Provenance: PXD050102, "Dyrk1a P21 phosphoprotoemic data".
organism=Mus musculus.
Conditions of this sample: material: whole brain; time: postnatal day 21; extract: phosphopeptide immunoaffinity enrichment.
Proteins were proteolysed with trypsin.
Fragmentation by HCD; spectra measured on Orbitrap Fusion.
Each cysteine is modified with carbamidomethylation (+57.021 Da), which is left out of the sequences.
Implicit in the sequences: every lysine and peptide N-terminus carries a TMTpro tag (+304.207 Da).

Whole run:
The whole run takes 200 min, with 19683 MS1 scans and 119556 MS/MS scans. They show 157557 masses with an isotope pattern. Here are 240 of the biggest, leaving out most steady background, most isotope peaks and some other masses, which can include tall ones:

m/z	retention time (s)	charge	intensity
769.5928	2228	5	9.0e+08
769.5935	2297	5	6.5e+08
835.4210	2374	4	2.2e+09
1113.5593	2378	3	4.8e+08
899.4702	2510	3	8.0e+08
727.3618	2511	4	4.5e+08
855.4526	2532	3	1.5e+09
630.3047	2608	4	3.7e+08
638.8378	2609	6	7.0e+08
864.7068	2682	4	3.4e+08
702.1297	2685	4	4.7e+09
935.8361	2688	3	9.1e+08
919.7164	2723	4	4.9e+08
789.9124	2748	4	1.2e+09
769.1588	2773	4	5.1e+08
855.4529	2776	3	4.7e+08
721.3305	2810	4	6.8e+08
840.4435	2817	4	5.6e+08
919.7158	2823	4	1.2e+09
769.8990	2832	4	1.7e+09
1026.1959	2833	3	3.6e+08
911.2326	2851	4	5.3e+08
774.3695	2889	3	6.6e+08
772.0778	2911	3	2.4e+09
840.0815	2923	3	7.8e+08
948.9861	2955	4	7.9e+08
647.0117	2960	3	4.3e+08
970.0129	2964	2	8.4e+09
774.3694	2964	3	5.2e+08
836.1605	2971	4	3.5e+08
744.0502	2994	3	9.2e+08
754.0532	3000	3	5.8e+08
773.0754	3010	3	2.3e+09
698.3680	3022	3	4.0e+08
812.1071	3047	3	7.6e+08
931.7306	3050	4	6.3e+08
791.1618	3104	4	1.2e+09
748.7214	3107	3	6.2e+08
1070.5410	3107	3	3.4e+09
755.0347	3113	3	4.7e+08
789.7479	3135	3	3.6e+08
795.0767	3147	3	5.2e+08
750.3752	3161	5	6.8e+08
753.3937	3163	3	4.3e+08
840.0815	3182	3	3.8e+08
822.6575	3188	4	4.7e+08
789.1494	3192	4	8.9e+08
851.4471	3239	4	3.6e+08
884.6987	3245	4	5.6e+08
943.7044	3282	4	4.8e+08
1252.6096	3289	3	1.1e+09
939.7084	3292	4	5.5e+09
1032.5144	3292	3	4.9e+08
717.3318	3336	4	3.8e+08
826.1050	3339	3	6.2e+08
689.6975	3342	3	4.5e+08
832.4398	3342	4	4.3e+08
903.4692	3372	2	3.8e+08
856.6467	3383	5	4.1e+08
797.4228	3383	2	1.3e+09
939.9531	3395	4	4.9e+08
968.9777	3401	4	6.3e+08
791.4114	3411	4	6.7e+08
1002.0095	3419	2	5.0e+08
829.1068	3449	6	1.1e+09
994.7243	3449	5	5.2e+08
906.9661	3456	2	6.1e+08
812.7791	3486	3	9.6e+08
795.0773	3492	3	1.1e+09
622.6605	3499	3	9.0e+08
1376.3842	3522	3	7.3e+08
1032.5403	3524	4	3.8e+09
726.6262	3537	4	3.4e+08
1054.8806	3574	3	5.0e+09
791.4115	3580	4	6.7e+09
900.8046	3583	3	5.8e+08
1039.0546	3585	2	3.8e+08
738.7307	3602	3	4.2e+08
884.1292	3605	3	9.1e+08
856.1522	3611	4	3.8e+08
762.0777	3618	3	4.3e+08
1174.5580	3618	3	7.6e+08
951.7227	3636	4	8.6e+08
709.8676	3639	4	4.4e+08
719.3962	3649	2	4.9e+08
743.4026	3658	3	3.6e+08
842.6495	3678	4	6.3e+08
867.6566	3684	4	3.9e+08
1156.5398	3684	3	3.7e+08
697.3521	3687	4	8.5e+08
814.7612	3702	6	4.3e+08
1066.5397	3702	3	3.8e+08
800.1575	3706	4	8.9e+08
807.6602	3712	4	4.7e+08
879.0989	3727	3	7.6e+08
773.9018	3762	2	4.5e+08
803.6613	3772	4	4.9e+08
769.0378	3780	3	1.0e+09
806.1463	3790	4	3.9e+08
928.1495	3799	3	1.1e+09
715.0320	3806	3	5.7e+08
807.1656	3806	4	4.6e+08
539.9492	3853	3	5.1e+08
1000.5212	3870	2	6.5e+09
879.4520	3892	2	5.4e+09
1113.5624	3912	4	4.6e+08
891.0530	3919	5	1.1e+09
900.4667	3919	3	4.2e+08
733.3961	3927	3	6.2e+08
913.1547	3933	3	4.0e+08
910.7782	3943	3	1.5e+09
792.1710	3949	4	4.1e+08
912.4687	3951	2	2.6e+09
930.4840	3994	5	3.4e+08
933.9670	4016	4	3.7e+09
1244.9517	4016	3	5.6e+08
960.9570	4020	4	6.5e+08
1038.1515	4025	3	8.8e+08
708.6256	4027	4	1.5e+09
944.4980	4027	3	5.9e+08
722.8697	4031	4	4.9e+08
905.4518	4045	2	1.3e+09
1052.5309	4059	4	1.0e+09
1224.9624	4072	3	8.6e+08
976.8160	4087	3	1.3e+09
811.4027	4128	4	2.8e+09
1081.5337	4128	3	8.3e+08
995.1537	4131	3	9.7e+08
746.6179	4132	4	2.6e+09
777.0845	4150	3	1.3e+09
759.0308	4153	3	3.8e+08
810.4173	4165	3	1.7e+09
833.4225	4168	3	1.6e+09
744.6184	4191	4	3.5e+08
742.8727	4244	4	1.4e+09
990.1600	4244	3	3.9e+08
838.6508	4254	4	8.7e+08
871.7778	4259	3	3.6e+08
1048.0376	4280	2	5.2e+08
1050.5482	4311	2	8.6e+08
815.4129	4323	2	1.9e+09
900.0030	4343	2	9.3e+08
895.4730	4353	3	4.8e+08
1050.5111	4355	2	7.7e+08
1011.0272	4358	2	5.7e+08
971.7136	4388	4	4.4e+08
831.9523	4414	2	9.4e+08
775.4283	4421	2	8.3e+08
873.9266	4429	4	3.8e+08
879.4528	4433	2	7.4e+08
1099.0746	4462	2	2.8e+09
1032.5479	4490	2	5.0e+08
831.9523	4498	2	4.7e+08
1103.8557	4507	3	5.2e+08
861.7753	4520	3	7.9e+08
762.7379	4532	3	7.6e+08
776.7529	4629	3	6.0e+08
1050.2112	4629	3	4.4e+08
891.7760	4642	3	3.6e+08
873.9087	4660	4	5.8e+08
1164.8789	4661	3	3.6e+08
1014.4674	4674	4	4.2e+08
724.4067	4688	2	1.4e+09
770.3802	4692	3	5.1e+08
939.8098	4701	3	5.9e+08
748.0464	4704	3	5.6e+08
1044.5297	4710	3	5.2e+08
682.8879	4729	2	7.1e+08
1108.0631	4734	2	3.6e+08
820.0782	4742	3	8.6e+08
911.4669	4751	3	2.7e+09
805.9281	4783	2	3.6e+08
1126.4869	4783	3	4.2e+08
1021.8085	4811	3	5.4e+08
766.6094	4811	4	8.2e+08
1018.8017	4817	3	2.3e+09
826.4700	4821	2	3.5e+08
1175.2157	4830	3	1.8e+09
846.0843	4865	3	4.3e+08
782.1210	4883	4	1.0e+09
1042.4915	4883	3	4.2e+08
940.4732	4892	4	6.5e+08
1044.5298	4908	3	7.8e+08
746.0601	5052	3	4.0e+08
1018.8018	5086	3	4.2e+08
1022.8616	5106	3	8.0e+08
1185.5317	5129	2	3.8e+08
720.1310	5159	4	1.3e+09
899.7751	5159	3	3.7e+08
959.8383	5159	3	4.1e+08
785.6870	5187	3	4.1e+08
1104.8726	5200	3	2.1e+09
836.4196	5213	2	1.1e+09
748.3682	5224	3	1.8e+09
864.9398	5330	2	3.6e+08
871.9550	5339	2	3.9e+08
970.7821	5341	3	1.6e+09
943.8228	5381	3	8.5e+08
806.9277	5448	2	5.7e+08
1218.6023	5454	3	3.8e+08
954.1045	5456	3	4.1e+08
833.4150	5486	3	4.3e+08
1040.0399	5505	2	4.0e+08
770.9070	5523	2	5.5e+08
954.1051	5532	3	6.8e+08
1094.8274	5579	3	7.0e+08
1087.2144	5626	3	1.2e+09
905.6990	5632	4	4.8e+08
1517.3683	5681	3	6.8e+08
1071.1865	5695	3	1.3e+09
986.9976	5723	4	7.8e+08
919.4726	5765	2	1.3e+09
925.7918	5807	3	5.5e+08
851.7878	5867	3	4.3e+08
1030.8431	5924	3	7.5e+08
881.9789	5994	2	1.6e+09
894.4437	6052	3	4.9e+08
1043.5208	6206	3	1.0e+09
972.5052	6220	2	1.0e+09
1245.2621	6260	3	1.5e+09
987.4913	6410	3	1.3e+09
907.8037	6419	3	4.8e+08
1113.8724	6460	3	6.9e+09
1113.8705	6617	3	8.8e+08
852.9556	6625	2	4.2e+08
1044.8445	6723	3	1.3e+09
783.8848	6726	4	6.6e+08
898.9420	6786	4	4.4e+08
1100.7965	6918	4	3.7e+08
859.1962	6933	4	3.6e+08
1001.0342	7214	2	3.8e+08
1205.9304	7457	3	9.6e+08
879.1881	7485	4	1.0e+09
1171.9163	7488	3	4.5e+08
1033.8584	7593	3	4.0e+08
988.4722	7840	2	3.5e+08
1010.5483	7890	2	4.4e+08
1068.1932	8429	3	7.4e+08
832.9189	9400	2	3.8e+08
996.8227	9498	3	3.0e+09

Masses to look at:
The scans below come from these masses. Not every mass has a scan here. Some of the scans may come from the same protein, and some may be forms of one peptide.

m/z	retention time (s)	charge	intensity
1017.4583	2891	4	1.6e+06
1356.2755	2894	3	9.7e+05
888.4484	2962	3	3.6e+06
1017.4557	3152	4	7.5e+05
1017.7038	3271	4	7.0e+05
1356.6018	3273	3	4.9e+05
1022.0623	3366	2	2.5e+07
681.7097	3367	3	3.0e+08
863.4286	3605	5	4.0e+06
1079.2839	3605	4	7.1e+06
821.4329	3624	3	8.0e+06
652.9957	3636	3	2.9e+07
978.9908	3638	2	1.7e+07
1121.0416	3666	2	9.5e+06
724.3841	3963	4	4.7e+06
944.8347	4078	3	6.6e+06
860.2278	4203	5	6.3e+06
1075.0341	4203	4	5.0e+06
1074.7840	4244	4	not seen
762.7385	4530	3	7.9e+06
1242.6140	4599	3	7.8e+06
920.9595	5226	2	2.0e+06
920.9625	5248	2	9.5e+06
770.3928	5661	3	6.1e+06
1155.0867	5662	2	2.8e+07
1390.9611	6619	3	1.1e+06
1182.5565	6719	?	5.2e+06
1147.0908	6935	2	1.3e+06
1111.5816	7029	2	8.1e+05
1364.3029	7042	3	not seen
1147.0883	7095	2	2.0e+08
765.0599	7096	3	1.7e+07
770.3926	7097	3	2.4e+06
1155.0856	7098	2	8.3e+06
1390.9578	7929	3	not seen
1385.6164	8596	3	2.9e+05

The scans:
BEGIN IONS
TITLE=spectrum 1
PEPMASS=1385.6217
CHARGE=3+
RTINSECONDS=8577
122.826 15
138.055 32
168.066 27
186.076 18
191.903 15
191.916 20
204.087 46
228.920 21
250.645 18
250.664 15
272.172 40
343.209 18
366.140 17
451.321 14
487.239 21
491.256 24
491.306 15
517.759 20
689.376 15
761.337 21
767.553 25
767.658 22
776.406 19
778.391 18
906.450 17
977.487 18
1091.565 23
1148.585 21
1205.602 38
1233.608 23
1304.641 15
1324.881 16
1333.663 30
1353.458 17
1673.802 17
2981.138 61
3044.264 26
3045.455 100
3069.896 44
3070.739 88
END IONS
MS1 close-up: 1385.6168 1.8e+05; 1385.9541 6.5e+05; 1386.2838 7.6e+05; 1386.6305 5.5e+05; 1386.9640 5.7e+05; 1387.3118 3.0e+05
Best candidate: EDAGTQAGAQACVSVAVS(+79.97)PMS(+79.97)PQDGAGGPAFSFQAAPR (55%) or EDAGTQAGAQACVS(+79.97)VAVSPMS(+79.97)PQDGAGGPAFSFQAAPR (15%) or EDAGTQAGAQACVS(+79.97)VAVS(+79.97)PMSPQDGAGGPAFSFQAAPR (15%)
Fragment ions for the first candidate: 272.172 is y2, 343.209 is y3, 689.376 is y6, 776.406 is y7, 1091.565 is y10, 1148.585 is y11, 1205.602 is y12, 1333.663 is y14, 1673.802 is y17, 778.391 is b5, 906.450 is b6, 977.487 is b7, 1233.608 is b10, 1304.641 is b11

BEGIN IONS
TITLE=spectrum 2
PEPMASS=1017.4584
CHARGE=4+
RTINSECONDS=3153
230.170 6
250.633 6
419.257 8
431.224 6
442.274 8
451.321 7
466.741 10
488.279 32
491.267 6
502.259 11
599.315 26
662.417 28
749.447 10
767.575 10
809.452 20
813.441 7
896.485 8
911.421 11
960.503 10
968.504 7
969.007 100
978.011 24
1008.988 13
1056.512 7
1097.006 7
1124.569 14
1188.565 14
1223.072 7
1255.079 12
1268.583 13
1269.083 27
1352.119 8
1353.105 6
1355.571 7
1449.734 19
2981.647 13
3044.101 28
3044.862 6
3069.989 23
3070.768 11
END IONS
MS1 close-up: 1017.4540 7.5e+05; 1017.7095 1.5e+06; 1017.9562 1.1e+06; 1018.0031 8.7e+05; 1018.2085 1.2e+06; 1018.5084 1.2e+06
Best candidate: HTSSSGAAEGASCSERPAGSLACPS(+79.97)PNCSPLPETPR (90%)
Fragment ions: 502.259 is y4, 599.315 is y5, 809.452 is y7, 896.485 is y8, 1056.512 is y9, 442.274 is b1, 431.224 is b6++, 466.741 is b7++, 1188.565 is b22++, 1268.583 is b23++, 1269.083 is b23++ isotope

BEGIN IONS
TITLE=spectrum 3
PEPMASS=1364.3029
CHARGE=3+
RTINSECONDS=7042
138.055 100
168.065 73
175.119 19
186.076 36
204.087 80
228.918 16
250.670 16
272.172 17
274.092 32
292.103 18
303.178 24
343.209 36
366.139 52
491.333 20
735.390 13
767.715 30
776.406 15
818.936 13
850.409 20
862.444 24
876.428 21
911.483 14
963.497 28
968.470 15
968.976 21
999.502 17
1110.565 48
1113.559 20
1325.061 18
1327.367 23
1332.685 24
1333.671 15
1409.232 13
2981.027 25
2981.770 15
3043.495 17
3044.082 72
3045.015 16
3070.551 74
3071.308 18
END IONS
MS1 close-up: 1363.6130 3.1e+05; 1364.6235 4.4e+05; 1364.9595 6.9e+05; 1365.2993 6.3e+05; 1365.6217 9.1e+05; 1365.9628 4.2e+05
Best candidate: EDAGTQAGAQACVSVAVSPM(+15.99)S(+79.97)PQDGAGGPAFSFQAAPR (20%) or EDAGT(+79.97)QAGAQACVSVAVSPM(+15.99)SPQDGAGGPAFSFQAAPR (15%) or EDAGTQAGAQACVSVAVS(+79.97)PM(+15.99)SPQDGAGGPAFSFQAAPR (15%)
Fragment ions for the first candidate: 175.119 is y1, 272.172 is y2, 343.209 is y3, 776.406 is y7, 1333.671 is y14

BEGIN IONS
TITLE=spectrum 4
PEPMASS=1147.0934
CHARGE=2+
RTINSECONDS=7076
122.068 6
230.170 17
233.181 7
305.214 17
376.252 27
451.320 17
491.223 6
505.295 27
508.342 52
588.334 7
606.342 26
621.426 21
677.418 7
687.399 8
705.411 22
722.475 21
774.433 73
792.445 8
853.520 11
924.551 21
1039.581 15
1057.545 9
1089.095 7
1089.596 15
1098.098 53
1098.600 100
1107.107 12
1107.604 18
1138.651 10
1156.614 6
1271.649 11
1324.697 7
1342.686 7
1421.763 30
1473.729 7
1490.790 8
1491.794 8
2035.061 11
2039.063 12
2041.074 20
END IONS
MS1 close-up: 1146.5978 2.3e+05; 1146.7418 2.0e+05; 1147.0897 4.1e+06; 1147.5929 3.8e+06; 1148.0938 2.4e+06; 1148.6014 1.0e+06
Best candidate: AETVS(+79.97)PGEVDAMTLGK (99%)
Fragment ions: 451.320 is y1, 508.342 is y2, 621.426 is y3, 722.475 is y4, 853.520 is y5, 924.551 is y6, 1039.581 is y7, 1138.651 is y8, 1421.763 is y11, 376.252 is b1, 505.295 is b2, 606.342 is b3, 705.411 is b4, 1490.790 is y12-H3PO4, 588.334 is b3-H2O, 687.399 is b4-H2O, 774.433 is b5-H3PO4, 1057.545 is b8-H3PO4, 1156.614 is b9-H3PO4, 1271.649 is b10-H3PO4, 1342.686 is b11-H3PO4, 1473.729 is b12-H3PO4, 677.418 is a4, 1098.098 is precursor-H3PO4++, 305.214 is whole tag, 1098.600 is precursor-H3PO4++ isotope, 1491.794 is y12-H3PO4 isotope

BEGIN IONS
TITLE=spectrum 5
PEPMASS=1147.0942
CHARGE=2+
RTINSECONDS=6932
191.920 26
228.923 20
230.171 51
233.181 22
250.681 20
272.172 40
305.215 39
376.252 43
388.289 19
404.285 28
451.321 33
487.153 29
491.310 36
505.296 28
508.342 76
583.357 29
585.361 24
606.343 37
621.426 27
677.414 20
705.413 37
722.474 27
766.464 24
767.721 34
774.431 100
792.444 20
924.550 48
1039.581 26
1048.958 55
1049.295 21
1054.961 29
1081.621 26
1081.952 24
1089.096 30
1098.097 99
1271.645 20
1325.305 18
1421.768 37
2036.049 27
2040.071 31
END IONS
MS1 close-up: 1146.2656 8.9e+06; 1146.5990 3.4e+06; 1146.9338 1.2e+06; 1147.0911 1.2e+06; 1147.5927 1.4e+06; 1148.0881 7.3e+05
Same precursor as scan 4, but 2 min earlier. The peaks in common include that scan's b4, y1, y2, y3, y4, y6, y7 and y11.
Best candidate: AETVS(+79.97)PGEVDAMTLGK (99%)
Fragment ions: 451.321 is y1, 508.342 is y2, 621.426 is y3, 722.474 is y4, 924.550 is y6, 1039.581 is y7, 1421.768 is y11, 376.252 is b1, 505.296 is b2, 606.343 is b3, 705.413 is b4, 774.431 is b5-H3PO4, 1271.645 is b10-H3PO4, 677.414 is a4, 1098.097 is precursor-H3PO4++, 305.215 is whole tag

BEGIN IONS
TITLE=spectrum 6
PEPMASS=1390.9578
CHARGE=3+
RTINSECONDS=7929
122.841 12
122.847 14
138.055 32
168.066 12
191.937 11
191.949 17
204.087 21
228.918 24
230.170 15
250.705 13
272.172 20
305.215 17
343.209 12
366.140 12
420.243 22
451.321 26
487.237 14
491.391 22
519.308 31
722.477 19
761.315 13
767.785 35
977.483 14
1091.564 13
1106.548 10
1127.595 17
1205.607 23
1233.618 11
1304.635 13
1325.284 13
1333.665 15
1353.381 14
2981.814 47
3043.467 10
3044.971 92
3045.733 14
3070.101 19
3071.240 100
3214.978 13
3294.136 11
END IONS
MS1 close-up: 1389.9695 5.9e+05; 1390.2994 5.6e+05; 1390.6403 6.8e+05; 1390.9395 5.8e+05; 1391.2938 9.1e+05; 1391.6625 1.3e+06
Best candidate: EDAGTQAGAQACVSVAVS(+79.97)PM(+15.99)S(+79.97)PQDGAGGPAFSFQAAPR (35%) or EDAGTQAGAQACVS(+79.97)VAVSPM(+15.99)S(+79.97)PQDGAGGPAFSFQAAPR (10%) or EDAGTQAGAQACVS(+79.97)VAVS(+79.97)PM(+15.99)SPQDGAGGPAFSFQAAPR (10%)
Fragment ions for the first candidate: 272.172 is y2, 343.209 is y3, 1091.564 is y10, 1205.607 is y12, 1333.665 is y14, 977.483 is b7, 1304.635 is b11, 305.215 is whole tag

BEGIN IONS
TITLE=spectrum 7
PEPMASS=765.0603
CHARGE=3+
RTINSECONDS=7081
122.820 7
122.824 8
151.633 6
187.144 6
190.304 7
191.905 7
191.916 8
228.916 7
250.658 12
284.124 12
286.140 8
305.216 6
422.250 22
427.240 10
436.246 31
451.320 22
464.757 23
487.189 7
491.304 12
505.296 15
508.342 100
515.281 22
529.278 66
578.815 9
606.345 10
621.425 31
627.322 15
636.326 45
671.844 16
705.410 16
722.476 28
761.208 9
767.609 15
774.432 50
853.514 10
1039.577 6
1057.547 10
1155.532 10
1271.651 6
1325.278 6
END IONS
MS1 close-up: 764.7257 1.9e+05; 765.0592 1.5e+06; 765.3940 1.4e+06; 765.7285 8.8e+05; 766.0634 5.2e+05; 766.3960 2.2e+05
Same neutral mass as scan 4, in a different charge state and at about the same time. Shared peaks include that scan's b3, b4, y1, y2, y3, y4, y5 and y7.
Best candidate: AETVS(+79.97)PGEVDAMTLGK (99%)
Fragment ions: 451.320 is y1, 508.342 is y2, 621.425 is y3, 722.476 is y4, 853.514 is y5, 1039.577 is y7, 505.296 is b2, 606.345 is b3, 705.410 is b4, 1155.532 is b8, 774.432 is b5-H3PO4, 1057.547 is b8-H3PO4, 1271.651 is b10-H3PO4, 284.124 is int PGE, 286.140 is int GEV, 305.216 is whole tag

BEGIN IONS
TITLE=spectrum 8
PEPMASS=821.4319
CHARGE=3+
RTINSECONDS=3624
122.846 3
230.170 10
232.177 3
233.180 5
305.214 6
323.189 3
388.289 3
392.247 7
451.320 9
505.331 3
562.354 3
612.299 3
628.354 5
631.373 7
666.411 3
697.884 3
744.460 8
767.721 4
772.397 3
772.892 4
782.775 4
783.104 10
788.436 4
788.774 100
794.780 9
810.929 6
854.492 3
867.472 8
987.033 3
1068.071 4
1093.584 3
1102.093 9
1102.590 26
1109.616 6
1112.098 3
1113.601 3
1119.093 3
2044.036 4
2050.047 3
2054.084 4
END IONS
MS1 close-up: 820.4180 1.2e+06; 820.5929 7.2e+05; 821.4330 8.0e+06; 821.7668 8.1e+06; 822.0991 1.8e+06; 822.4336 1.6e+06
Best candidate: SIGS(+79.97)LPEREPSASTSQK (99%)
Fragment ions: 451.320 is y1, 666.411 is y3, 854.492 is y5, 1109.616 is y8, 697.884 is y10++, 810.929 is y12++, 867.472 is y13++, 392.247 is b1, 505.331 is b2, 562.354 is b3, 987.033 is y16-H3PO4++, 631.373 is b4-H3PO4, 744.460 is b5-H3PO4, 628.354 is b9-H3PO4++, 788.774 is precursor-H3PO4+++, 305.214 is whole tag

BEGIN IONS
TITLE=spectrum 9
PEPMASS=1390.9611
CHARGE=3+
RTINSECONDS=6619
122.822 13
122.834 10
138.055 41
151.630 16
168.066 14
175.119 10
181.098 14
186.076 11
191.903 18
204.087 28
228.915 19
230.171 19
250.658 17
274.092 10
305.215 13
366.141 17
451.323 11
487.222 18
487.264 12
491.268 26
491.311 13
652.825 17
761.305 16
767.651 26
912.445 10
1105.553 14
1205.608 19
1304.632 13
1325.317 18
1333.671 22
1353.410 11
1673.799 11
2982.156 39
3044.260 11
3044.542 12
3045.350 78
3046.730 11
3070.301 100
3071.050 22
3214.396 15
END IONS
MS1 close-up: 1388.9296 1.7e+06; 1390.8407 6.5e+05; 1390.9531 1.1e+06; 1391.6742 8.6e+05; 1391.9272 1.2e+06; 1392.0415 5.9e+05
Best candidate: EDAGTQAGAQACVSVAVS(+79.97)PM(+15.99)S(+79.97)PQDGAGGPAFSFQAAPR (35%) or EDAGTQAGAQACVS(+79.97)VAVSPM(+15.99)S(+79.97)PQDGAGGPAFSFQAAPR (10%) or EDAGTQAGAQACVS(+79.97)VAVS(+79.97)PM(+15.99)SPQDGAGGPAFSFQAAPR (10%)
Fragment ions for the first candidate: 175.119 is y1, 1205.608 is y12, 1333.671 is y14, 1673.799 is y17, 1105.553 is b9, 1304.632 is b11, 305.215 is whole tag

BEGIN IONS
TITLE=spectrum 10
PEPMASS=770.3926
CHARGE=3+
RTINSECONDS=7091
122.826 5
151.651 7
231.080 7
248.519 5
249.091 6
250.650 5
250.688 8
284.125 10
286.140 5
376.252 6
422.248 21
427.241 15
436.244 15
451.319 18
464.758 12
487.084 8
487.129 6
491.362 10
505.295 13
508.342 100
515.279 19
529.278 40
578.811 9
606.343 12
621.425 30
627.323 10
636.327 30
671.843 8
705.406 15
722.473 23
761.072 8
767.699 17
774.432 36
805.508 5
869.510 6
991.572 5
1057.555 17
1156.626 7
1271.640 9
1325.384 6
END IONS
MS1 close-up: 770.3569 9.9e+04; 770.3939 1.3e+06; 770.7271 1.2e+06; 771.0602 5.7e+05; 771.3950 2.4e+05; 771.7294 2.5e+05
Against scan 5, the neutral mass is about 15.98 Da heavier. The peaks in common include scan 5's b1, b2, b3, b4, y1, y2, y3 and y4.
Best candidate: AETVS(+79.97)PGEVDAM(+15.99)TLGK (99%)
Fragment ions: 451.319 is y1, 508.342 is y2, 621.425 is y3, 722.473 is y4, 869.510 is y5, 376.252 is b1, 505.295 is b2, 606.343 is b3, 705.406 is b4, 805.508 is y5-CH4SO, 991.572 is y7-CH4SO, 774.432 is b5-H3PO4, 1057.555 is b8-H3PO4, 1156.626 is b9-H3PO4, 1271.640 is b10-H3PO4, 231.080 is int M(+15.99)T-H2O, 249.091 is int M(+15.99)T, 284.125 is int PGE, 286.140 is int GEV

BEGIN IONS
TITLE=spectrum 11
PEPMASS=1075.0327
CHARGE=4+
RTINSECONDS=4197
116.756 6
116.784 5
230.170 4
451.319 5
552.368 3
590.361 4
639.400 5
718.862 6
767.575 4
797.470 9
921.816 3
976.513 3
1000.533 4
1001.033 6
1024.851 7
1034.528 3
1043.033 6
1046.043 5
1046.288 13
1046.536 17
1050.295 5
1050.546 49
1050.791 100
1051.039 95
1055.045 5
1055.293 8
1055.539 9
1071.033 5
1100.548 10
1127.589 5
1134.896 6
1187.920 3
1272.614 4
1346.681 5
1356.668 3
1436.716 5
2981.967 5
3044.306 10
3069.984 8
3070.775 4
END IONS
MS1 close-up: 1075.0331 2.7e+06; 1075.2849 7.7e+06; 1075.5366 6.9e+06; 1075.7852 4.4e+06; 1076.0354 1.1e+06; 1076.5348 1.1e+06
Best candidate: ERPGSTGEGDLVS(+79.97)LREN(+0.98)DMKPPDNTDSASTK (80%) or ERPGS(+79.97)TGEGDLVSLRENDMKPPDNTDSASTK via the M+1 peak (5%)
Fragment ions for the first candidate: 451.319 is y1, 552.368 is y2, 639.400 is y3, 797.470 is y5, 1127.589 is y8, 1436.716 is y11, 718.862 is y11++, 1000.533 is y13++, 590.361 is b2, 1272.614 is b10-H2O, 1043.033 is b17-H3PO4++, 1050.546 is precursor-H3PO4++++, 1001.033 is y13++ isotope, 1050.791 is precursor-H3PO4++++ isotope, 1051.039 is precursor-H3PO4++++ 2nd isotope

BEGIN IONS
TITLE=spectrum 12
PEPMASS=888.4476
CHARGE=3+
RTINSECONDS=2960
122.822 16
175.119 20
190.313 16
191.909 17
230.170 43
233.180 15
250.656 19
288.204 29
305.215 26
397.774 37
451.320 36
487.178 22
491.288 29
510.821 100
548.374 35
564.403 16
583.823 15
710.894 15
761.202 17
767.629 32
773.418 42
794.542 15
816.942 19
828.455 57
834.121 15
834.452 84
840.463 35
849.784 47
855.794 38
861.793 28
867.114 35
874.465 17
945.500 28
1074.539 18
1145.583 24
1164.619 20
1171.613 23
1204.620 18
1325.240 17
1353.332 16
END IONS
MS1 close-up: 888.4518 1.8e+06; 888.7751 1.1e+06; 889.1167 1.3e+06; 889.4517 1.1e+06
Best candidate: GKPEPM(+15.99)SS(+79.97)AEATPTASEIR (60%) or GKPEPM(+15.99)S(+79.97)SAEATPTASEIR (40%)
Fragment ions for the first candidate: 175.119 is y1, 288.204 is y2, 773.418 is y7, 874.465 is y8, 945.500 is y9, 1074.539 is y10, 1145.583 is y11, 794.542 is b2, 397.774 is b2++, 510.821 is b4++, 710.894 is b8-H3PO4++, 855.794 is precursor-H3PO4+++, 867.114 is precursor-CH4SO+++, 305.215 is whole tag

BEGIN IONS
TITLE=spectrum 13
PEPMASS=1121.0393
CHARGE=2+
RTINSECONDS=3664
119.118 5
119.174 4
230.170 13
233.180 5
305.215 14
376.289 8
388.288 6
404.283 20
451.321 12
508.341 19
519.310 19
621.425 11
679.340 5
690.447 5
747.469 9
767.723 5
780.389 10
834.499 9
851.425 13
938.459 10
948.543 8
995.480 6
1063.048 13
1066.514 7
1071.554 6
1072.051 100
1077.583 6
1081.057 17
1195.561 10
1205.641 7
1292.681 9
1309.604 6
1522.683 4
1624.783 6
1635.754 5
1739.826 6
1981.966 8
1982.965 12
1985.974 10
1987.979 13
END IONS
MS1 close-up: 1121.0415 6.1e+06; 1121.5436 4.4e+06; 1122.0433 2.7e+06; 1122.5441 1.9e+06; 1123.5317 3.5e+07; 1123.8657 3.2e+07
Best candidate: VDCTASGAENSGS(+79.97)LGK (98%)
Fragment ions: 451.321 is y1, 508.341 is y2, 621.425 is y3, 404.283 is b1, 519.310 is b2, 679.340 is b3, 780.389 is b4, 851.425 is b5, 938.459 is b6, 995.480 is b7, 1066.514 is b8, 1195.561 is b9, 1309.604 is b10, 690.447 is y4-H3PO4, 747.469 is y5-H3PO4, 834.499 is y6-H3PO4, 948.543 is y7-H3PO4, 1077.583 is y8-H3PO4, 1205.641 is y10-H3PO4, 1292.681 is y11-H3PO4, 1624.783 is y14-H3PO4, 1739.826 is y15-H3PO4, 1522.683 is b13-H3PO4, 1635.754 is b14-H3PO4, 376.289 is a1, 1072.051 is precursor-H3PO4++, 305.215 is whole tag

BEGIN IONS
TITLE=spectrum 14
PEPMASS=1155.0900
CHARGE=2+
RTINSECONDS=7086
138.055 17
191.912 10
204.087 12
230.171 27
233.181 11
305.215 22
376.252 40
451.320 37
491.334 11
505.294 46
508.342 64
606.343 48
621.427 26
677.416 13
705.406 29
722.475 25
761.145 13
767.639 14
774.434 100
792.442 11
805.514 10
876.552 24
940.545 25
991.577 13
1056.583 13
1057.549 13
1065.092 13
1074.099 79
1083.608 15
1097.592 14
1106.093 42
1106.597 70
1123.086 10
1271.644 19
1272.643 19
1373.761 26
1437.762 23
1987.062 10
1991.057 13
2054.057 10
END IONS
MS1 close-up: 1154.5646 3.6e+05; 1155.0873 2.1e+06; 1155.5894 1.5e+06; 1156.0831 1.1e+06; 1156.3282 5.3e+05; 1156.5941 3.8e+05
Same neutral mass as scan 10, in a different charge state and at about the same time. The peaks in common include that scan's b1, b2, b3, b4, y1, y2, y3 and y4.
Best candidate: AETVS(+79.97)PGEVDAM(+15.99)TLGK (99%)
Fragment ions: 451.320 is y1, 508.342 is y2, 621.427 is y3, 722.475 is y4, 940.545 is y6, 1437.762 is y11, 376.252 is b1, 505.294 is b2, 606.343 is b3, 705.406 is b4, 805.514 is y5-CH4SO, 876.552 is y6-CH4SO, 991.577 is y7-CH4SO, 1373.761 is y11-CH4SO, 774.434 is b5-H3PO4, 1057.549 is b8-H3PO4, 1271.644 is b10-H3PO4, 677.416 is a4, 1106.093 is precursor-H3PO4++, 1123.086 is precursor-CH4SO++, 305.215 is whole tag, 1106.597 is precursor-H3PO4++ isotope, 1272.643 is b10-H3PO4 isotope

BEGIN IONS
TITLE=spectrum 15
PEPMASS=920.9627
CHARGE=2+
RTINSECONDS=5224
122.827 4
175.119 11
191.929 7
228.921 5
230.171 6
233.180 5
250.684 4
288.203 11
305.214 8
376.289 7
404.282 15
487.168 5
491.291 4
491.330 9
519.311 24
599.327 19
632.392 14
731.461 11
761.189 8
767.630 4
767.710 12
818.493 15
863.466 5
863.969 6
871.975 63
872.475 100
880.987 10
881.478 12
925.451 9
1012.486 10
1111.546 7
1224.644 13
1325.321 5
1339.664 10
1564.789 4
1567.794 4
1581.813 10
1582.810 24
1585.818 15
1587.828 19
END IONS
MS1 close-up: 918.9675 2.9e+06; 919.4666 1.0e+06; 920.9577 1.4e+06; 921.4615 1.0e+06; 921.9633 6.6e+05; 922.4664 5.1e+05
Best candidate: VDIVSPGGDNAGS(+79.97)LR (99%)
Fragment ions: 175.119 is y1, 288.203 is y2, 404.282 is b1, 519.311 is b2, 632.392 is b3, 731.461 is b4, 818.493 is b5, 599.327 is y6-H3PO4, 925.451 is y10-H3PO4, 1012.486 is y11-H3PO4, 1111.546 is y12-H3PO4, 1339.664 is y14-H3PO4, 376.289 is a1, 871.975 is precursor-H3PO4++, 305.214 is whole tag, 872.475 is precursor-H3PO4++ isotope

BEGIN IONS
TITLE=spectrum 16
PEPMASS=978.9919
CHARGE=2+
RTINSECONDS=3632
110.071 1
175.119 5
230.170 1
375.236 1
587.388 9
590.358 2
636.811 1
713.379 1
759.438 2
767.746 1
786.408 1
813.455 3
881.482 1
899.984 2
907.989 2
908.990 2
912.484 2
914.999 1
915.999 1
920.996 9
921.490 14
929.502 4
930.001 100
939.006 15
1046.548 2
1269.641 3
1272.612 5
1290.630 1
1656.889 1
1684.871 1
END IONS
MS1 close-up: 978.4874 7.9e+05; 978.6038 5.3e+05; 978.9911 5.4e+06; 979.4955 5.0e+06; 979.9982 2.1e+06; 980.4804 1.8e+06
Best candidate: ERPGS(+79.97)TGEGDLVSLR (98%)
Fragment ions: 175.119 is y1, 375.236 is y3, 587.388 is y5, 759.438 is y7, 1046.548 is y10, 590.358 is b2, 1269.641 is y13-H3PO4, 713.379 is y14-H3PO4++, 813.455 is b5-H3PO4, 1272.612 is b10-H3PO4, 636.811 is b10-H3PO4++, 786.408 is b13-H3PO4++, 1684.871 is b14-H3PO4, 930.001 is precursor-H3PO4++

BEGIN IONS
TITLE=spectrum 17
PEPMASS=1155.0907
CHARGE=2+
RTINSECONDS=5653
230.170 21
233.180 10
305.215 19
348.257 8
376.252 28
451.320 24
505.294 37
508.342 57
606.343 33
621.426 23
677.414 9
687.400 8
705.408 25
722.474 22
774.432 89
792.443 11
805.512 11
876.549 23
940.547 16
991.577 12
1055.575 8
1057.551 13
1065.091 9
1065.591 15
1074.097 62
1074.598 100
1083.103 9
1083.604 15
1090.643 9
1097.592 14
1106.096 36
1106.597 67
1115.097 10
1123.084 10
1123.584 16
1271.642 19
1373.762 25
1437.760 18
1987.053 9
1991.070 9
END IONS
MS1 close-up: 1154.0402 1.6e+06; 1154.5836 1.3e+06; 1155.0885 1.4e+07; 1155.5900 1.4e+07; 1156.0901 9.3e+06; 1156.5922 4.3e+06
The same precursor as scan 14, but 24 min earlier. Shared peaks include scan 14's b3, b4, y1, y2, y3, y4, y6 and y11.
Best candidate: AETVS(+79.97)PGEVDAM(+15.99)TLGK (99%)
Fragment ions: 451.320 is y1, 508.342 is y2, 621.426 is y3, 722.474 is y4, 940.547 is y6, 1055.575 is y7, 1437.760 is y11, 376.252 is b1, 505.294 is b2, 606.343 is b3, 705.408 is b4, 805.512 is y5-CH4SO, 876.549 is y6-CH4SO, 991.577 is y7-CH4SO, 1090.643 is y8-CH4SO, 1373.762 is y11-CH4SO, 687.400 is b4-H2O, 774.432 is b5-H3PO4, 1057.551 is b8-H3PO4, 1271.642 is b10-H3PO4, 348.257 is a1, 677.414 is a4, 1106.096 is precursor-H3PO4++, 1123.084 is precursor-CH4SO++, 305.215 is whole tag, 1106.597 is precursor-H3PO4++ isotope, 1123.584 is precursor-CH4SO++ isotope

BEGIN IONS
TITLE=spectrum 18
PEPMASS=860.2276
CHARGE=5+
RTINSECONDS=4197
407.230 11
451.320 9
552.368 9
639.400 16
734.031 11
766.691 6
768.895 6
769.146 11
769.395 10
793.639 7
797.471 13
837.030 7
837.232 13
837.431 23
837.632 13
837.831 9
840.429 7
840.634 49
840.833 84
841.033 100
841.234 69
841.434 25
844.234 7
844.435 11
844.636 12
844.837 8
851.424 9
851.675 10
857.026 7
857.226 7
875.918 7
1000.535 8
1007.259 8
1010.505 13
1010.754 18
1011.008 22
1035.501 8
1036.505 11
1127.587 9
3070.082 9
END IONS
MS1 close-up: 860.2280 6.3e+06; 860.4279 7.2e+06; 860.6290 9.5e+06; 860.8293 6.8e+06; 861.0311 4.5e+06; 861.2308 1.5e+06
Best candidate: ERPGS(+79.97)TGEGDLVSLRENDMKPPDNTDSASTK via the M+1 peak (30%) or ERPGS(+79.97)TGEGDLVSLREN(+0.98)DMKPPDNTDSASTK (20%)
Fragment ions for the first candidate: 451.320 is y1, 552.368 is y2, 639.400 is y3, 797.471 is y5, 1127.587 is y8, 1000.535 is y13++, 407.230 is b5-H3PO4++, 840.429 is precursor-H3PO4^5, 840.634 is precursor-H3PO4^5 isotope, 840.833 is precursor-H3PO4^5 2nd isotope, 841.033 is precursor-H3PO4^5 3rd isotope

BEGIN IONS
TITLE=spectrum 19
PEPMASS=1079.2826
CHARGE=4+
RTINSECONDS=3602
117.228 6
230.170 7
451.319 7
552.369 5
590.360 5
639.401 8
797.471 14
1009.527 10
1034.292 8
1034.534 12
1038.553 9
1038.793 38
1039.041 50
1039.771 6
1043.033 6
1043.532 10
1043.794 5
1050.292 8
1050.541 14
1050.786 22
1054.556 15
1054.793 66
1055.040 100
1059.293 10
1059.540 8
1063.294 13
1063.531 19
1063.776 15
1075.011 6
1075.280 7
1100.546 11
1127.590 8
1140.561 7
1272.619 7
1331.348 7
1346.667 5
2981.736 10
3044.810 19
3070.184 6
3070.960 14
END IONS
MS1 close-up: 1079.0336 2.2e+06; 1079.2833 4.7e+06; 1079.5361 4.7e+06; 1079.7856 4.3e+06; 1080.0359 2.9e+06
Best candidate: ERPGS(+79.97)TGEGDLVSLREN(+0.98)DM(+15.99)KPPDNTDSASTK via the M+1 peak (85%)
Fragment ions: 451.319 is y1, 552.369 is y2, 639.401 is y3, 797.471 is y5, 1127.590 is y8, 590.360 is b2, 1272.619 is b10-H3PO4, 1043.033 is b17-H3PO4++, 1043.532 is b17-H3PO4++ isotope

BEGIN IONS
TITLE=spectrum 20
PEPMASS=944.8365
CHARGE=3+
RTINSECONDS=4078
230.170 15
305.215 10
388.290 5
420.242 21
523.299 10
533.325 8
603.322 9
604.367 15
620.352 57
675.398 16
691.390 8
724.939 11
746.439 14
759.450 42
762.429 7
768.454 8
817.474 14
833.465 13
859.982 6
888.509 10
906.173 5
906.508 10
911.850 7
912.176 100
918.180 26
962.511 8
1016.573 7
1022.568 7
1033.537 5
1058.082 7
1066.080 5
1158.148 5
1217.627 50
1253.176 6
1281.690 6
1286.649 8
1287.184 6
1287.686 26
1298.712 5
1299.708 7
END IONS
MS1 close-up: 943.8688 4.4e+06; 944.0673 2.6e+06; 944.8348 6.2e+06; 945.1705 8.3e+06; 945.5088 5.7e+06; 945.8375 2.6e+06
Best candidate: DLAAAAAQKS(+79.97)PSAEAAAPPPGPR (99%)
Fragment ions: 523.299 is y5, 620.352 is y6, 691.390 is y7, 762.429 is y8, 833.465 is y9, 962.511 is y10, 1033.537 is y11, 1217.627 is y13, 420.242 is b1, 533.325 is b2, 604.367 is b3, 675.398 is b4, 746.439 is b5, 817.474 is b6, 888.509 is b7, 1016.573 is b8, 724.939 is b9++, 603.322 is y6-NH3, 1286.649 is y14-H3PO4, 859.982 is y15-H3PO4++, 1066.080 is y20-H3PO4++, 1158.148 is y22-H3PO4++, 759.450 is b10-H3PO4++, 1022.568 is b16-H3PO4++, 1058.082 is b17-H3PO4++, 912.176 is precursor-H3PO4+++, 305.215 is whole tag

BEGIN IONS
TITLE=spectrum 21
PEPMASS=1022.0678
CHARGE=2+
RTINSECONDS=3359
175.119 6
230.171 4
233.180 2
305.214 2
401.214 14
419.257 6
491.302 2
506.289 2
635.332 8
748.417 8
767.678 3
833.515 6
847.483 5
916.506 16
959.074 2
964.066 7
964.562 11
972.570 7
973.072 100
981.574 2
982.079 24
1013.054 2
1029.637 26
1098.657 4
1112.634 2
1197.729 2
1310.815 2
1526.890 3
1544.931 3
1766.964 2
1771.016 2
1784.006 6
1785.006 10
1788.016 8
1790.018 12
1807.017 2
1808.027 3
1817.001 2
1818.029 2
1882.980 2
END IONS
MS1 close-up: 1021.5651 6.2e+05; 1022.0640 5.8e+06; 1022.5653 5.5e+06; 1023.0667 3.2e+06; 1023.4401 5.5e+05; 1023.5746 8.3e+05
Best candidate: NSELVS(+79.97)PVKPER (99%)
Fragment ions: 175.119 is y1, 401.214 is y3, 833.515 is y4, 1029.637 is y6, 419.257 is b1, 506.289 is b2, 635.332 is b3, 748.417 is b4, 847.483 is b5, 1098.657 is y7-H3PO4, 1197.729 is y8-H3PO4, 1310.815 is y9-H3PO4, 1526.890 is y11-H3PO4, 916.506 is b6-H3PO4, 1112.634 is b8-H3PO4, 1544.931 is b9-H3PO4, 1771.016 is b11-H3PO4, 973.072 is precursor-H3PO4++, 1013.054 is precursor-H2O++, 305.214 is whole tag

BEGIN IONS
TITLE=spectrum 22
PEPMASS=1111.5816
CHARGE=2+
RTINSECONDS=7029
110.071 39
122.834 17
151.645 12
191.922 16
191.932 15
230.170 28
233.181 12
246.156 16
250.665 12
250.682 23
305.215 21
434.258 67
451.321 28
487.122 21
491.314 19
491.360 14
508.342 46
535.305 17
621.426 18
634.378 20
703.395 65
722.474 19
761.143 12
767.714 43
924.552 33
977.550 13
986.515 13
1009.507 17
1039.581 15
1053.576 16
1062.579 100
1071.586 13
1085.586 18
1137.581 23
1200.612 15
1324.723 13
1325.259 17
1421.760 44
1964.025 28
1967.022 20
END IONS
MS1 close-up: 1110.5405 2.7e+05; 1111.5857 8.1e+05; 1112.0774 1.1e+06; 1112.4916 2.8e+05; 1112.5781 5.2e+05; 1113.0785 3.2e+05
Relative to scan 7, the neutral mass is about 71.01 Da lighter. The peaks in common include scan 7's y1, y2, y3, y4 and y7.
Best candidate: ETVS(+79.97)PGEVDAMTLGK (99%)
Fragment ions: 451.321 is y1, 508.342 is y2, 621.426 is y3, 722.474 is y4, 924.552 is y6, 1039.581 is y7, 1324.723 is y10, 1421.760 is y11, 434.258 is b1, 535.305 is b2, 634.378 is b3, 491.314 is y2-NH3, 703.395 is b4-H3PO4, 986.515 is b7-H3PO4, 1085.586 is b8-H3PO4, 1200.612 is b9-H3PO4, 1062.579 is precursor-H3PO4++, 305.215 is whole tag

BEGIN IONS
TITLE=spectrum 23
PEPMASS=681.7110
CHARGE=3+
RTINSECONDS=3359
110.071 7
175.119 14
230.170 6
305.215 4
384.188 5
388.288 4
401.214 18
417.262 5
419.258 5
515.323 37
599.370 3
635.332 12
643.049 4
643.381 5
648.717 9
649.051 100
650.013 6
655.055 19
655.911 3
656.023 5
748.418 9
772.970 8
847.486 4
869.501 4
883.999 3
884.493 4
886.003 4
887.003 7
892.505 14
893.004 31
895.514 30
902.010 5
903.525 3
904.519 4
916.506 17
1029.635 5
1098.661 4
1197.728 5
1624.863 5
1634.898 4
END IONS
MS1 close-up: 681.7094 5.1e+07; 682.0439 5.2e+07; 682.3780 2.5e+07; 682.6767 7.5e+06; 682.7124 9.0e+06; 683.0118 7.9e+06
Same neutral mass as scan 21, in a different charge state and at about the same time. Recurring here: that scan's b1, b3, b4, b5, y1, y3 and y6.
Best candidate: NSELVS(+79.97)PVKPER (99%)
Fragment ions: 175.119 is y1, 401.214 is y3, 417.262 is y4++, 1029.635 is y6, 515.323 is y6++, 1624.863 is y11, 419.258 is b1, 635.332 is b3, 748.418 is b4, 847.486 is b5, 384.188 is y3-NH3, 1098.661 is y7-H3PO4, 1197.728 is y8-H3PO4, 599.370 is y8-H3PO4++, 655.911 is y9-H3PO4++, 916.506 is b6-H3PO4, 772.970 is b9-H3PO4++, 649.051 is precursor-H3PO4+++, 305.215 is whole tag

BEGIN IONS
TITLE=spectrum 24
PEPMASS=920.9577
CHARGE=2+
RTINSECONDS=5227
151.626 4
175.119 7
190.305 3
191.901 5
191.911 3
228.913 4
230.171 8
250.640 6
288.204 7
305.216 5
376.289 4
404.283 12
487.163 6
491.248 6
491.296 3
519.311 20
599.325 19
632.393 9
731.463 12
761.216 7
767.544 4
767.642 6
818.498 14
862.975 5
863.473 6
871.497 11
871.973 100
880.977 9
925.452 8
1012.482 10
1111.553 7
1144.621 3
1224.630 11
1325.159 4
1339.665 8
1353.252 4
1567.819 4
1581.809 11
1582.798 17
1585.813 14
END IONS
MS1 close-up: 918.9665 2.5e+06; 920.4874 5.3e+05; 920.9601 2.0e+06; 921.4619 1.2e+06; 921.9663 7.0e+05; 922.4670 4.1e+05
Same precursor as scan 15 and at about the same time. Shared peaks include scan 15's b1, b2, b3, b4, b5, y1 and y2.
Best candidate: VDIVSPGGDNAGS(+79.97)LR (99%)
Fragment ions: 175.119 is y1, 288.204 is y2, 404.283 is b1, 519.311 is b2, 632.393 is b3, 731.463 is b4, 818.498 is b5, 1144.621 is b9, 599.325 is y6-H3PO4, 925.452 is y10-H3PO4, 1012.482 is y11-H3PO4, 1111.553 is y12-H3PO4, 1224.630 is y13-H3PO4, 1339.665 is y14-H3PO4, 376.289 is a1, 871.973 is precursor-H3PO4++, 305.216 is whole tag

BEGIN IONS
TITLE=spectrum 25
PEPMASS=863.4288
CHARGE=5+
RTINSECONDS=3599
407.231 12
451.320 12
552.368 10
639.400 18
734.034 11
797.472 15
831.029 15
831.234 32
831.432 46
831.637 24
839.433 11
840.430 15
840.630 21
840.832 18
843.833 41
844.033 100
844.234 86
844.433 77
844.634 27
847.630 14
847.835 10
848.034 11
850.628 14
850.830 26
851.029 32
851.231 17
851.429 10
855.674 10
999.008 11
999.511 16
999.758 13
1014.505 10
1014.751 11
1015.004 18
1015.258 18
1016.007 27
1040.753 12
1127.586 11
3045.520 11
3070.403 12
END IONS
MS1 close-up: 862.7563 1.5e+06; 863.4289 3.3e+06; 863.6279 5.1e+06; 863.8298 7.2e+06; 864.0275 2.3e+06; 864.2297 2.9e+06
Best candidate: ERPGS(+79.97)TGEGDLVSLRENDM(+15.99)KPPDNTDSASTK via the M+1 peak (35%) or ERPGS(+79.97)TGEGDLVSLREN(+0.98)DM(+15.99)KPPDNTDSASTK (15%)
Fragment ions for the first candidate: 451.320 is y1, 552.368 is y2, 639.400 is y3, 797.472 is y5, 1127.586 is y8, 407.231 is b5-H3PO4++

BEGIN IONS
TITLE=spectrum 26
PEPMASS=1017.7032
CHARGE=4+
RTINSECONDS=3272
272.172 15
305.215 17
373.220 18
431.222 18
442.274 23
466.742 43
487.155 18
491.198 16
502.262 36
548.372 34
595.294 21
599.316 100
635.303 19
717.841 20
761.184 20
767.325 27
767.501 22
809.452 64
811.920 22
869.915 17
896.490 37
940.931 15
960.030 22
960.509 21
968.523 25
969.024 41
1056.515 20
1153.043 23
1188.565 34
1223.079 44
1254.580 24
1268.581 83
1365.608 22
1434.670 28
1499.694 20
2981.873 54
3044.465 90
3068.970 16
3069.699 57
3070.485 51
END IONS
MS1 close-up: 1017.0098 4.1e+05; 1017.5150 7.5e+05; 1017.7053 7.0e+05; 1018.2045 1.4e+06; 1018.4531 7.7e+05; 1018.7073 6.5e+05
Relative to scan 2, the neutral mass is about 0.98 Da heavier. Recurring here: scan 2's b6++, b7++, b22++, y4, y5, y7, y8 and y9.
Best candidate: HTSSSGAAEGASCSERPAGSLACPS(+79.97)PN(+0.98)CSPLPETPR (90%)
Fragment ions: 272.172 is y2, 373.220 is y3, 502.262 is y4, 599.316 is y5, 809.452 is y7, 896.490 is y8, 1056.515 is y9, 442.274 is b1, 431.222 is b6++, 466.742 is b7++, 595.294 is b10++, 1153.043 is b21++, 1188.565 is b22++, 1434.670 is y13-H3PO4, 717.841 is y13-H3PO4++, 305.215 is whole tag

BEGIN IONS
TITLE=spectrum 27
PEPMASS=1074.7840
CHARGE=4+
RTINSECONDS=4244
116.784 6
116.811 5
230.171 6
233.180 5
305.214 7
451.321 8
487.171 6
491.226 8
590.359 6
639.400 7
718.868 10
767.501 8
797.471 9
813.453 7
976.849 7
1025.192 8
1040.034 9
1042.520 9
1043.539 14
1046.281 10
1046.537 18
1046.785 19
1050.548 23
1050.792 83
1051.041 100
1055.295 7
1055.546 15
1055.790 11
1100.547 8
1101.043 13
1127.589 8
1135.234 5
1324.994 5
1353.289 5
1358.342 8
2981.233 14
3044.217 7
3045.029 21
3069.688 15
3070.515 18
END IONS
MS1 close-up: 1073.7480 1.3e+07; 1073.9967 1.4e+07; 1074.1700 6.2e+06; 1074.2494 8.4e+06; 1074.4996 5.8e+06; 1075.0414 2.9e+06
Best candidate: ERPGS(+79.97)TGEGDLVSLRENDMKPPDNTDSASTK (50%) or ERPGSTGEGDLVS(+79.97)LRENDMKPPDNTDSASTK (25%) or ERPGST(+79.97)GEGDLVSLRENDMKPPDNTDSASTK (15%)
Fragment ions for the first candidate: 451.321 is y1, 639.400 is y3, 797.471 is y5, 1127.589 is y8, 718.868 is y11++, 590.359 is b2, 813.453 is b5-H3PO4, 305.214 is whole tag

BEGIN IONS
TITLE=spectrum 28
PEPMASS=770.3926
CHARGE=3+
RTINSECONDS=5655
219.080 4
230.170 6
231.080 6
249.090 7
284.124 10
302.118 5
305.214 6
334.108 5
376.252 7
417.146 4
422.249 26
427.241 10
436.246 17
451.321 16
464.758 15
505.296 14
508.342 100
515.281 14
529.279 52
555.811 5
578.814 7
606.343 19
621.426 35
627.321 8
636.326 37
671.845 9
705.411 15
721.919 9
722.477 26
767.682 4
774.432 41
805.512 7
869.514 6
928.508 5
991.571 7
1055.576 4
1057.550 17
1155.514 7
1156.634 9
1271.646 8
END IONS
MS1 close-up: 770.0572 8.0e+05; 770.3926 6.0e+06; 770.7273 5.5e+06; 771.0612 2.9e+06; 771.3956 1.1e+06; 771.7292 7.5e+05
Same precursor as scan 10, but 24 min earlier. Shared peaks include scan 10's b2, b3, b4, y1, y2, y3, y4 and y5.
Best candidate: AETVS(+79.97)PGEVDAM(+15.99)TLGK (99%)
Fragment ions: 451.321 is y1, 508.342 is y2, 621.426 is y3, 722.477 is y4, 869.514 is y5, 1055.576 is y7, 376.252 is b1, 505.296 is b2, 606.343 is b3, 705.411 is b4, 805.512 is y5-CH4SO, 991.571 is y7-CH4SO, 774.432 is b5-H3PO4, 928.508 is b7-H3PO4, 1057.550 is b8-H3PO4, 1271.646 is b10-H3PO4, 219.080 is int AM(+15.99), 231.080 is int M(+15.99)T-H2O, 249.090 is int M(+15.99)T, 284.124 is int PGE, 334.108 is int DAM(+15.99), 305.214 is whole tag

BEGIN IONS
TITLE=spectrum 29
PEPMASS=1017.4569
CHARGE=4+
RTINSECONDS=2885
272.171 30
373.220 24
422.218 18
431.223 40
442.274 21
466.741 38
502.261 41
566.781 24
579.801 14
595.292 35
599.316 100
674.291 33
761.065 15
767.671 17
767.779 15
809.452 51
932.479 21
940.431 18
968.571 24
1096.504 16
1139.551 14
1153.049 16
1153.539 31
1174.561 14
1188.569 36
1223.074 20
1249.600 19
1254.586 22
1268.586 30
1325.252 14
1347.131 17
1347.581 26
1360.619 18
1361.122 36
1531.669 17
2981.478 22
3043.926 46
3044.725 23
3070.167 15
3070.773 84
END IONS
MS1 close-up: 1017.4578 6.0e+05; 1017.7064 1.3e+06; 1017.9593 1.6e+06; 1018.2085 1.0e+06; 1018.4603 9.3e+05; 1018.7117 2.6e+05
Same precursor as scan 2, but 4 min earlier. A modification may sit on another residue here, which would move the fragments between the two sites. Shared peaks include scan 2's b1, b6++, b7++, b22++, b23++, y4, y5 and y7.
Best candidate: HTSSSGAAEGASCSERPAGSLACPSPNCS(+79.97)PLPETPR (90%)
Fragment ions: 272.171 is y2, 373.220 is y3, 502.261 is y4, 599.316 is y5, 809.452 is y7, 1347.581 is y11, 674.291 is y11++, 1531.669 is y13, 442.274 is b1, 431.223 is b6++, 932.479 is b7, 466.741 is b7++, 566.781 is b9++, 595.292 is b10++, 940.431 is b16++, 1096.504 is b20++, 1153.049 is b21++, 1188.569 is b22++, 1268.586 is b23++, 1360.619 is b25++, 1249.600 is y11-H3PO4, 422.218 is b6-H2O++, 1361.122 is b25++ isotope

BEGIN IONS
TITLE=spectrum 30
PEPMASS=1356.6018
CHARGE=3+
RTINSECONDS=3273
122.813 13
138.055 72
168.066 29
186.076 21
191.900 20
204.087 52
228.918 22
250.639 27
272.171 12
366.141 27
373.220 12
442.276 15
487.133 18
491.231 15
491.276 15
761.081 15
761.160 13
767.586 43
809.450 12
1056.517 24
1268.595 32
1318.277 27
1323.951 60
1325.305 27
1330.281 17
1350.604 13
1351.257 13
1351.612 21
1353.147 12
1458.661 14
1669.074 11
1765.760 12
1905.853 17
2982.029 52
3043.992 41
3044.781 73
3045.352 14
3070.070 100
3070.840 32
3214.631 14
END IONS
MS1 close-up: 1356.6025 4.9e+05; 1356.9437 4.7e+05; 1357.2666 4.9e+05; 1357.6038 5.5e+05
Same neutral mass as scan 26, at another charge and at about the same time. The peaks in common include that scan's b1, y2, y3, y7 and y9.
Best candidate: HTSSSGAAEGASCSERPAGSLACPS(+79.97)PN(+0.98)CSPLPETPR (55%)
Fragment ions: 272.171 is y2, 373.220 is y3, 809.450 is y7, 1056.517 is y9, 1268.595 is y11, 442.276 is b1, 1351.612 is b25-H3PO4++, 1323.951 is precursor-H3PO4+++, 1350.604 is precursor-H2O+++

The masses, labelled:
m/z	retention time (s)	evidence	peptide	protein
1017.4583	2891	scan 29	HTSSSGAAEGASCSERPAGSLACPSPNCS(+79.97)PLPETPR	Gprin1
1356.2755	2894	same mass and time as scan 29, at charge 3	HTSSSGAAEGASCSERPAGSLACPSPNCS(+79.97)PLPETPR	Gprin1
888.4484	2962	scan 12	GKPEPM(+15.99)SS(+79.97)AEATPTASEIR (site uncertain)	Gprin1
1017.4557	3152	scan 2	HTSSSGAAEGASCSERPAGSLACPS(+79.97)PNCSPLPETPR	Gprin1
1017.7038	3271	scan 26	HTSSSGAAEGASCSERPAGSLACPS(+79.97)PN(+0.98)CSPLPETPR	Gprin1
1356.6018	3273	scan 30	HTSSSGAAEGASCSERPAGSLACPS(+79.97)PN(+0.98)CSPLPETPR (uncertain)	Gprin1, if the peptide is right
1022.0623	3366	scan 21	NSELVS(+79.97)PVKPER	Gprin1
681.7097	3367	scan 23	NSELVS(+79.97)PVKPER	Gprin1
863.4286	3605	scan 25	ERPGS(+79.97)TGEGDLVSLRENDM(+15.99)KPPDNTDSASTK via the M+1 peak (only a guess)	Gprin1, if the peptide is right
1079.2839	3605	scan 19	ERPGS(+79.97)TGEGDLVSLREN(+0.98)DM(+15.99)KPPDNTDSASTK via the M+1 peak	Gprin1
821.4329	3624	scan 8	SIGS(+79.97)LPEREPSASTSQK	Gprin1
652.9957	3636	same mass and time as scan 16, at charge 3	ERPGS(+79.97)TGEGDLVSLR	Gprin1
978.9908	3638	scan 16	ERPGS(+79.97)TGEGDLVSLR	Gprin1
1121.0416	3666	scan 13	VDCTASGAENSGS(+79.97)LGK	Gprin1
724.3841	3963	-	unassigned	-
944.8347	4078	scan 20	DLAAAAAQKS(+79.97)PSAEAAAPPPGPR	Gprin1
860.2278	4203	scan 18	ERPGS(+79.97)TGEGDLVSLRENDMKPPDNTDSASTK via the M+1 peak (only a guess)	Gprin1, if the peptide is right
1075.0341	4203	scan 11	ERPGSTGEGDLVS(+79.97)LREN(+0.98)DMKPPDNTDSASTK (modification uncertain)	Gprin1
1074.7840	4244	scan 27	ERPGS(+79.97)TGEGDLVSLRENDMKPPDNTDSASTK (site uncertain)	Gprin1
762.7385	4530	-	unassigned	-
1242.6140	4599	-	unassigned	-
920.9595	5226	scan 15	VDIVSPGGDNAGS(+79.97)LR	Gprin1
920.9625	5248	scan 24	VDIVSPGGDNAGS(+79.97)LR	Gprin1
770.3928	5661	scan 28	AETVS(+79.97)PGEVDAM(+15.99)TLGK	Gprin1
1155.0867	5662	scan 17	AETVS(+79.97)PGEVDAM(+15.99)TLGK	Gprin1
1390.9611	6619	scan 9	EDAGTQAGAQACVSVAVS(+79.97)PM(+15.99)S(+79.97)PQDGAGGPAFSFQAAPR (only a guess)	Gprin1, if the peptide is right
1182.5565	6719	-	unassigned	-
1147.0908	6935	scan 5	AETVS(+79.97)PGEVDAMTLGK	Gprin1
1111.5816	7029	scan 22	ETVS(+79.97)PGEVDAMTLGK	Gprin1
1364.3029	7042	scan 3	EDAGTQAGAQACVSVAVSPM(+15.99)S(+79.97)PQDGAGGPAFSFQAAPR (only a guess)	Gprin1, if the peptide is right
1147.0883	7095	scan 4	AETVS(+79.97)PGEVDAMTLGK	Gprin1
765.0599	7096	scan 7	AETVS(+79.97)PGEVDAMTLGK	Gprin1
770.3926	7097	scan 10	AETVS(+79.97)PGEVDAM(+15.99)TLGK	Gprin1
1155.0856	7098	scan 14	AETVS(+79.97)PGEVDAM(+15.99)TLGK	Gprin1
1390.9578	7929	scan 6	EDAGTQAGAQACVSVAVS(+79.97)PM(+15.99)S(+79.97)PQDGAGGPAFSFQAAPR (only a guess)	Gprin1, if the peptide is right
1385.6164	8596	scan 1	EDAGTQAGAQACVSVAVS(+79.97)PMS(+79.97)PQDGAGGPAFSFQAAPR (site uncertain)	Gprin1

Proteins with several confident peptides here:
- Scans 1, 2, 4, 5, 7, 8, 10, 11, 12, 13, 14, 15, 16, 17, 19, 20, 21, 22, 23, 24, 26, 27, 28 and 29: 12 peptides of G protein-regulated inducer of neurite outgrowth 1 (Gprin1, Q3UNH4). These scans cover residues 29-64, 80-98, 154-169, 178-192, 215-245, 364-375, 491-506, 665-704 and 724-761 of its 932 residues. Scans 3, 6, 9, 18, 25 and 30 may belong here too.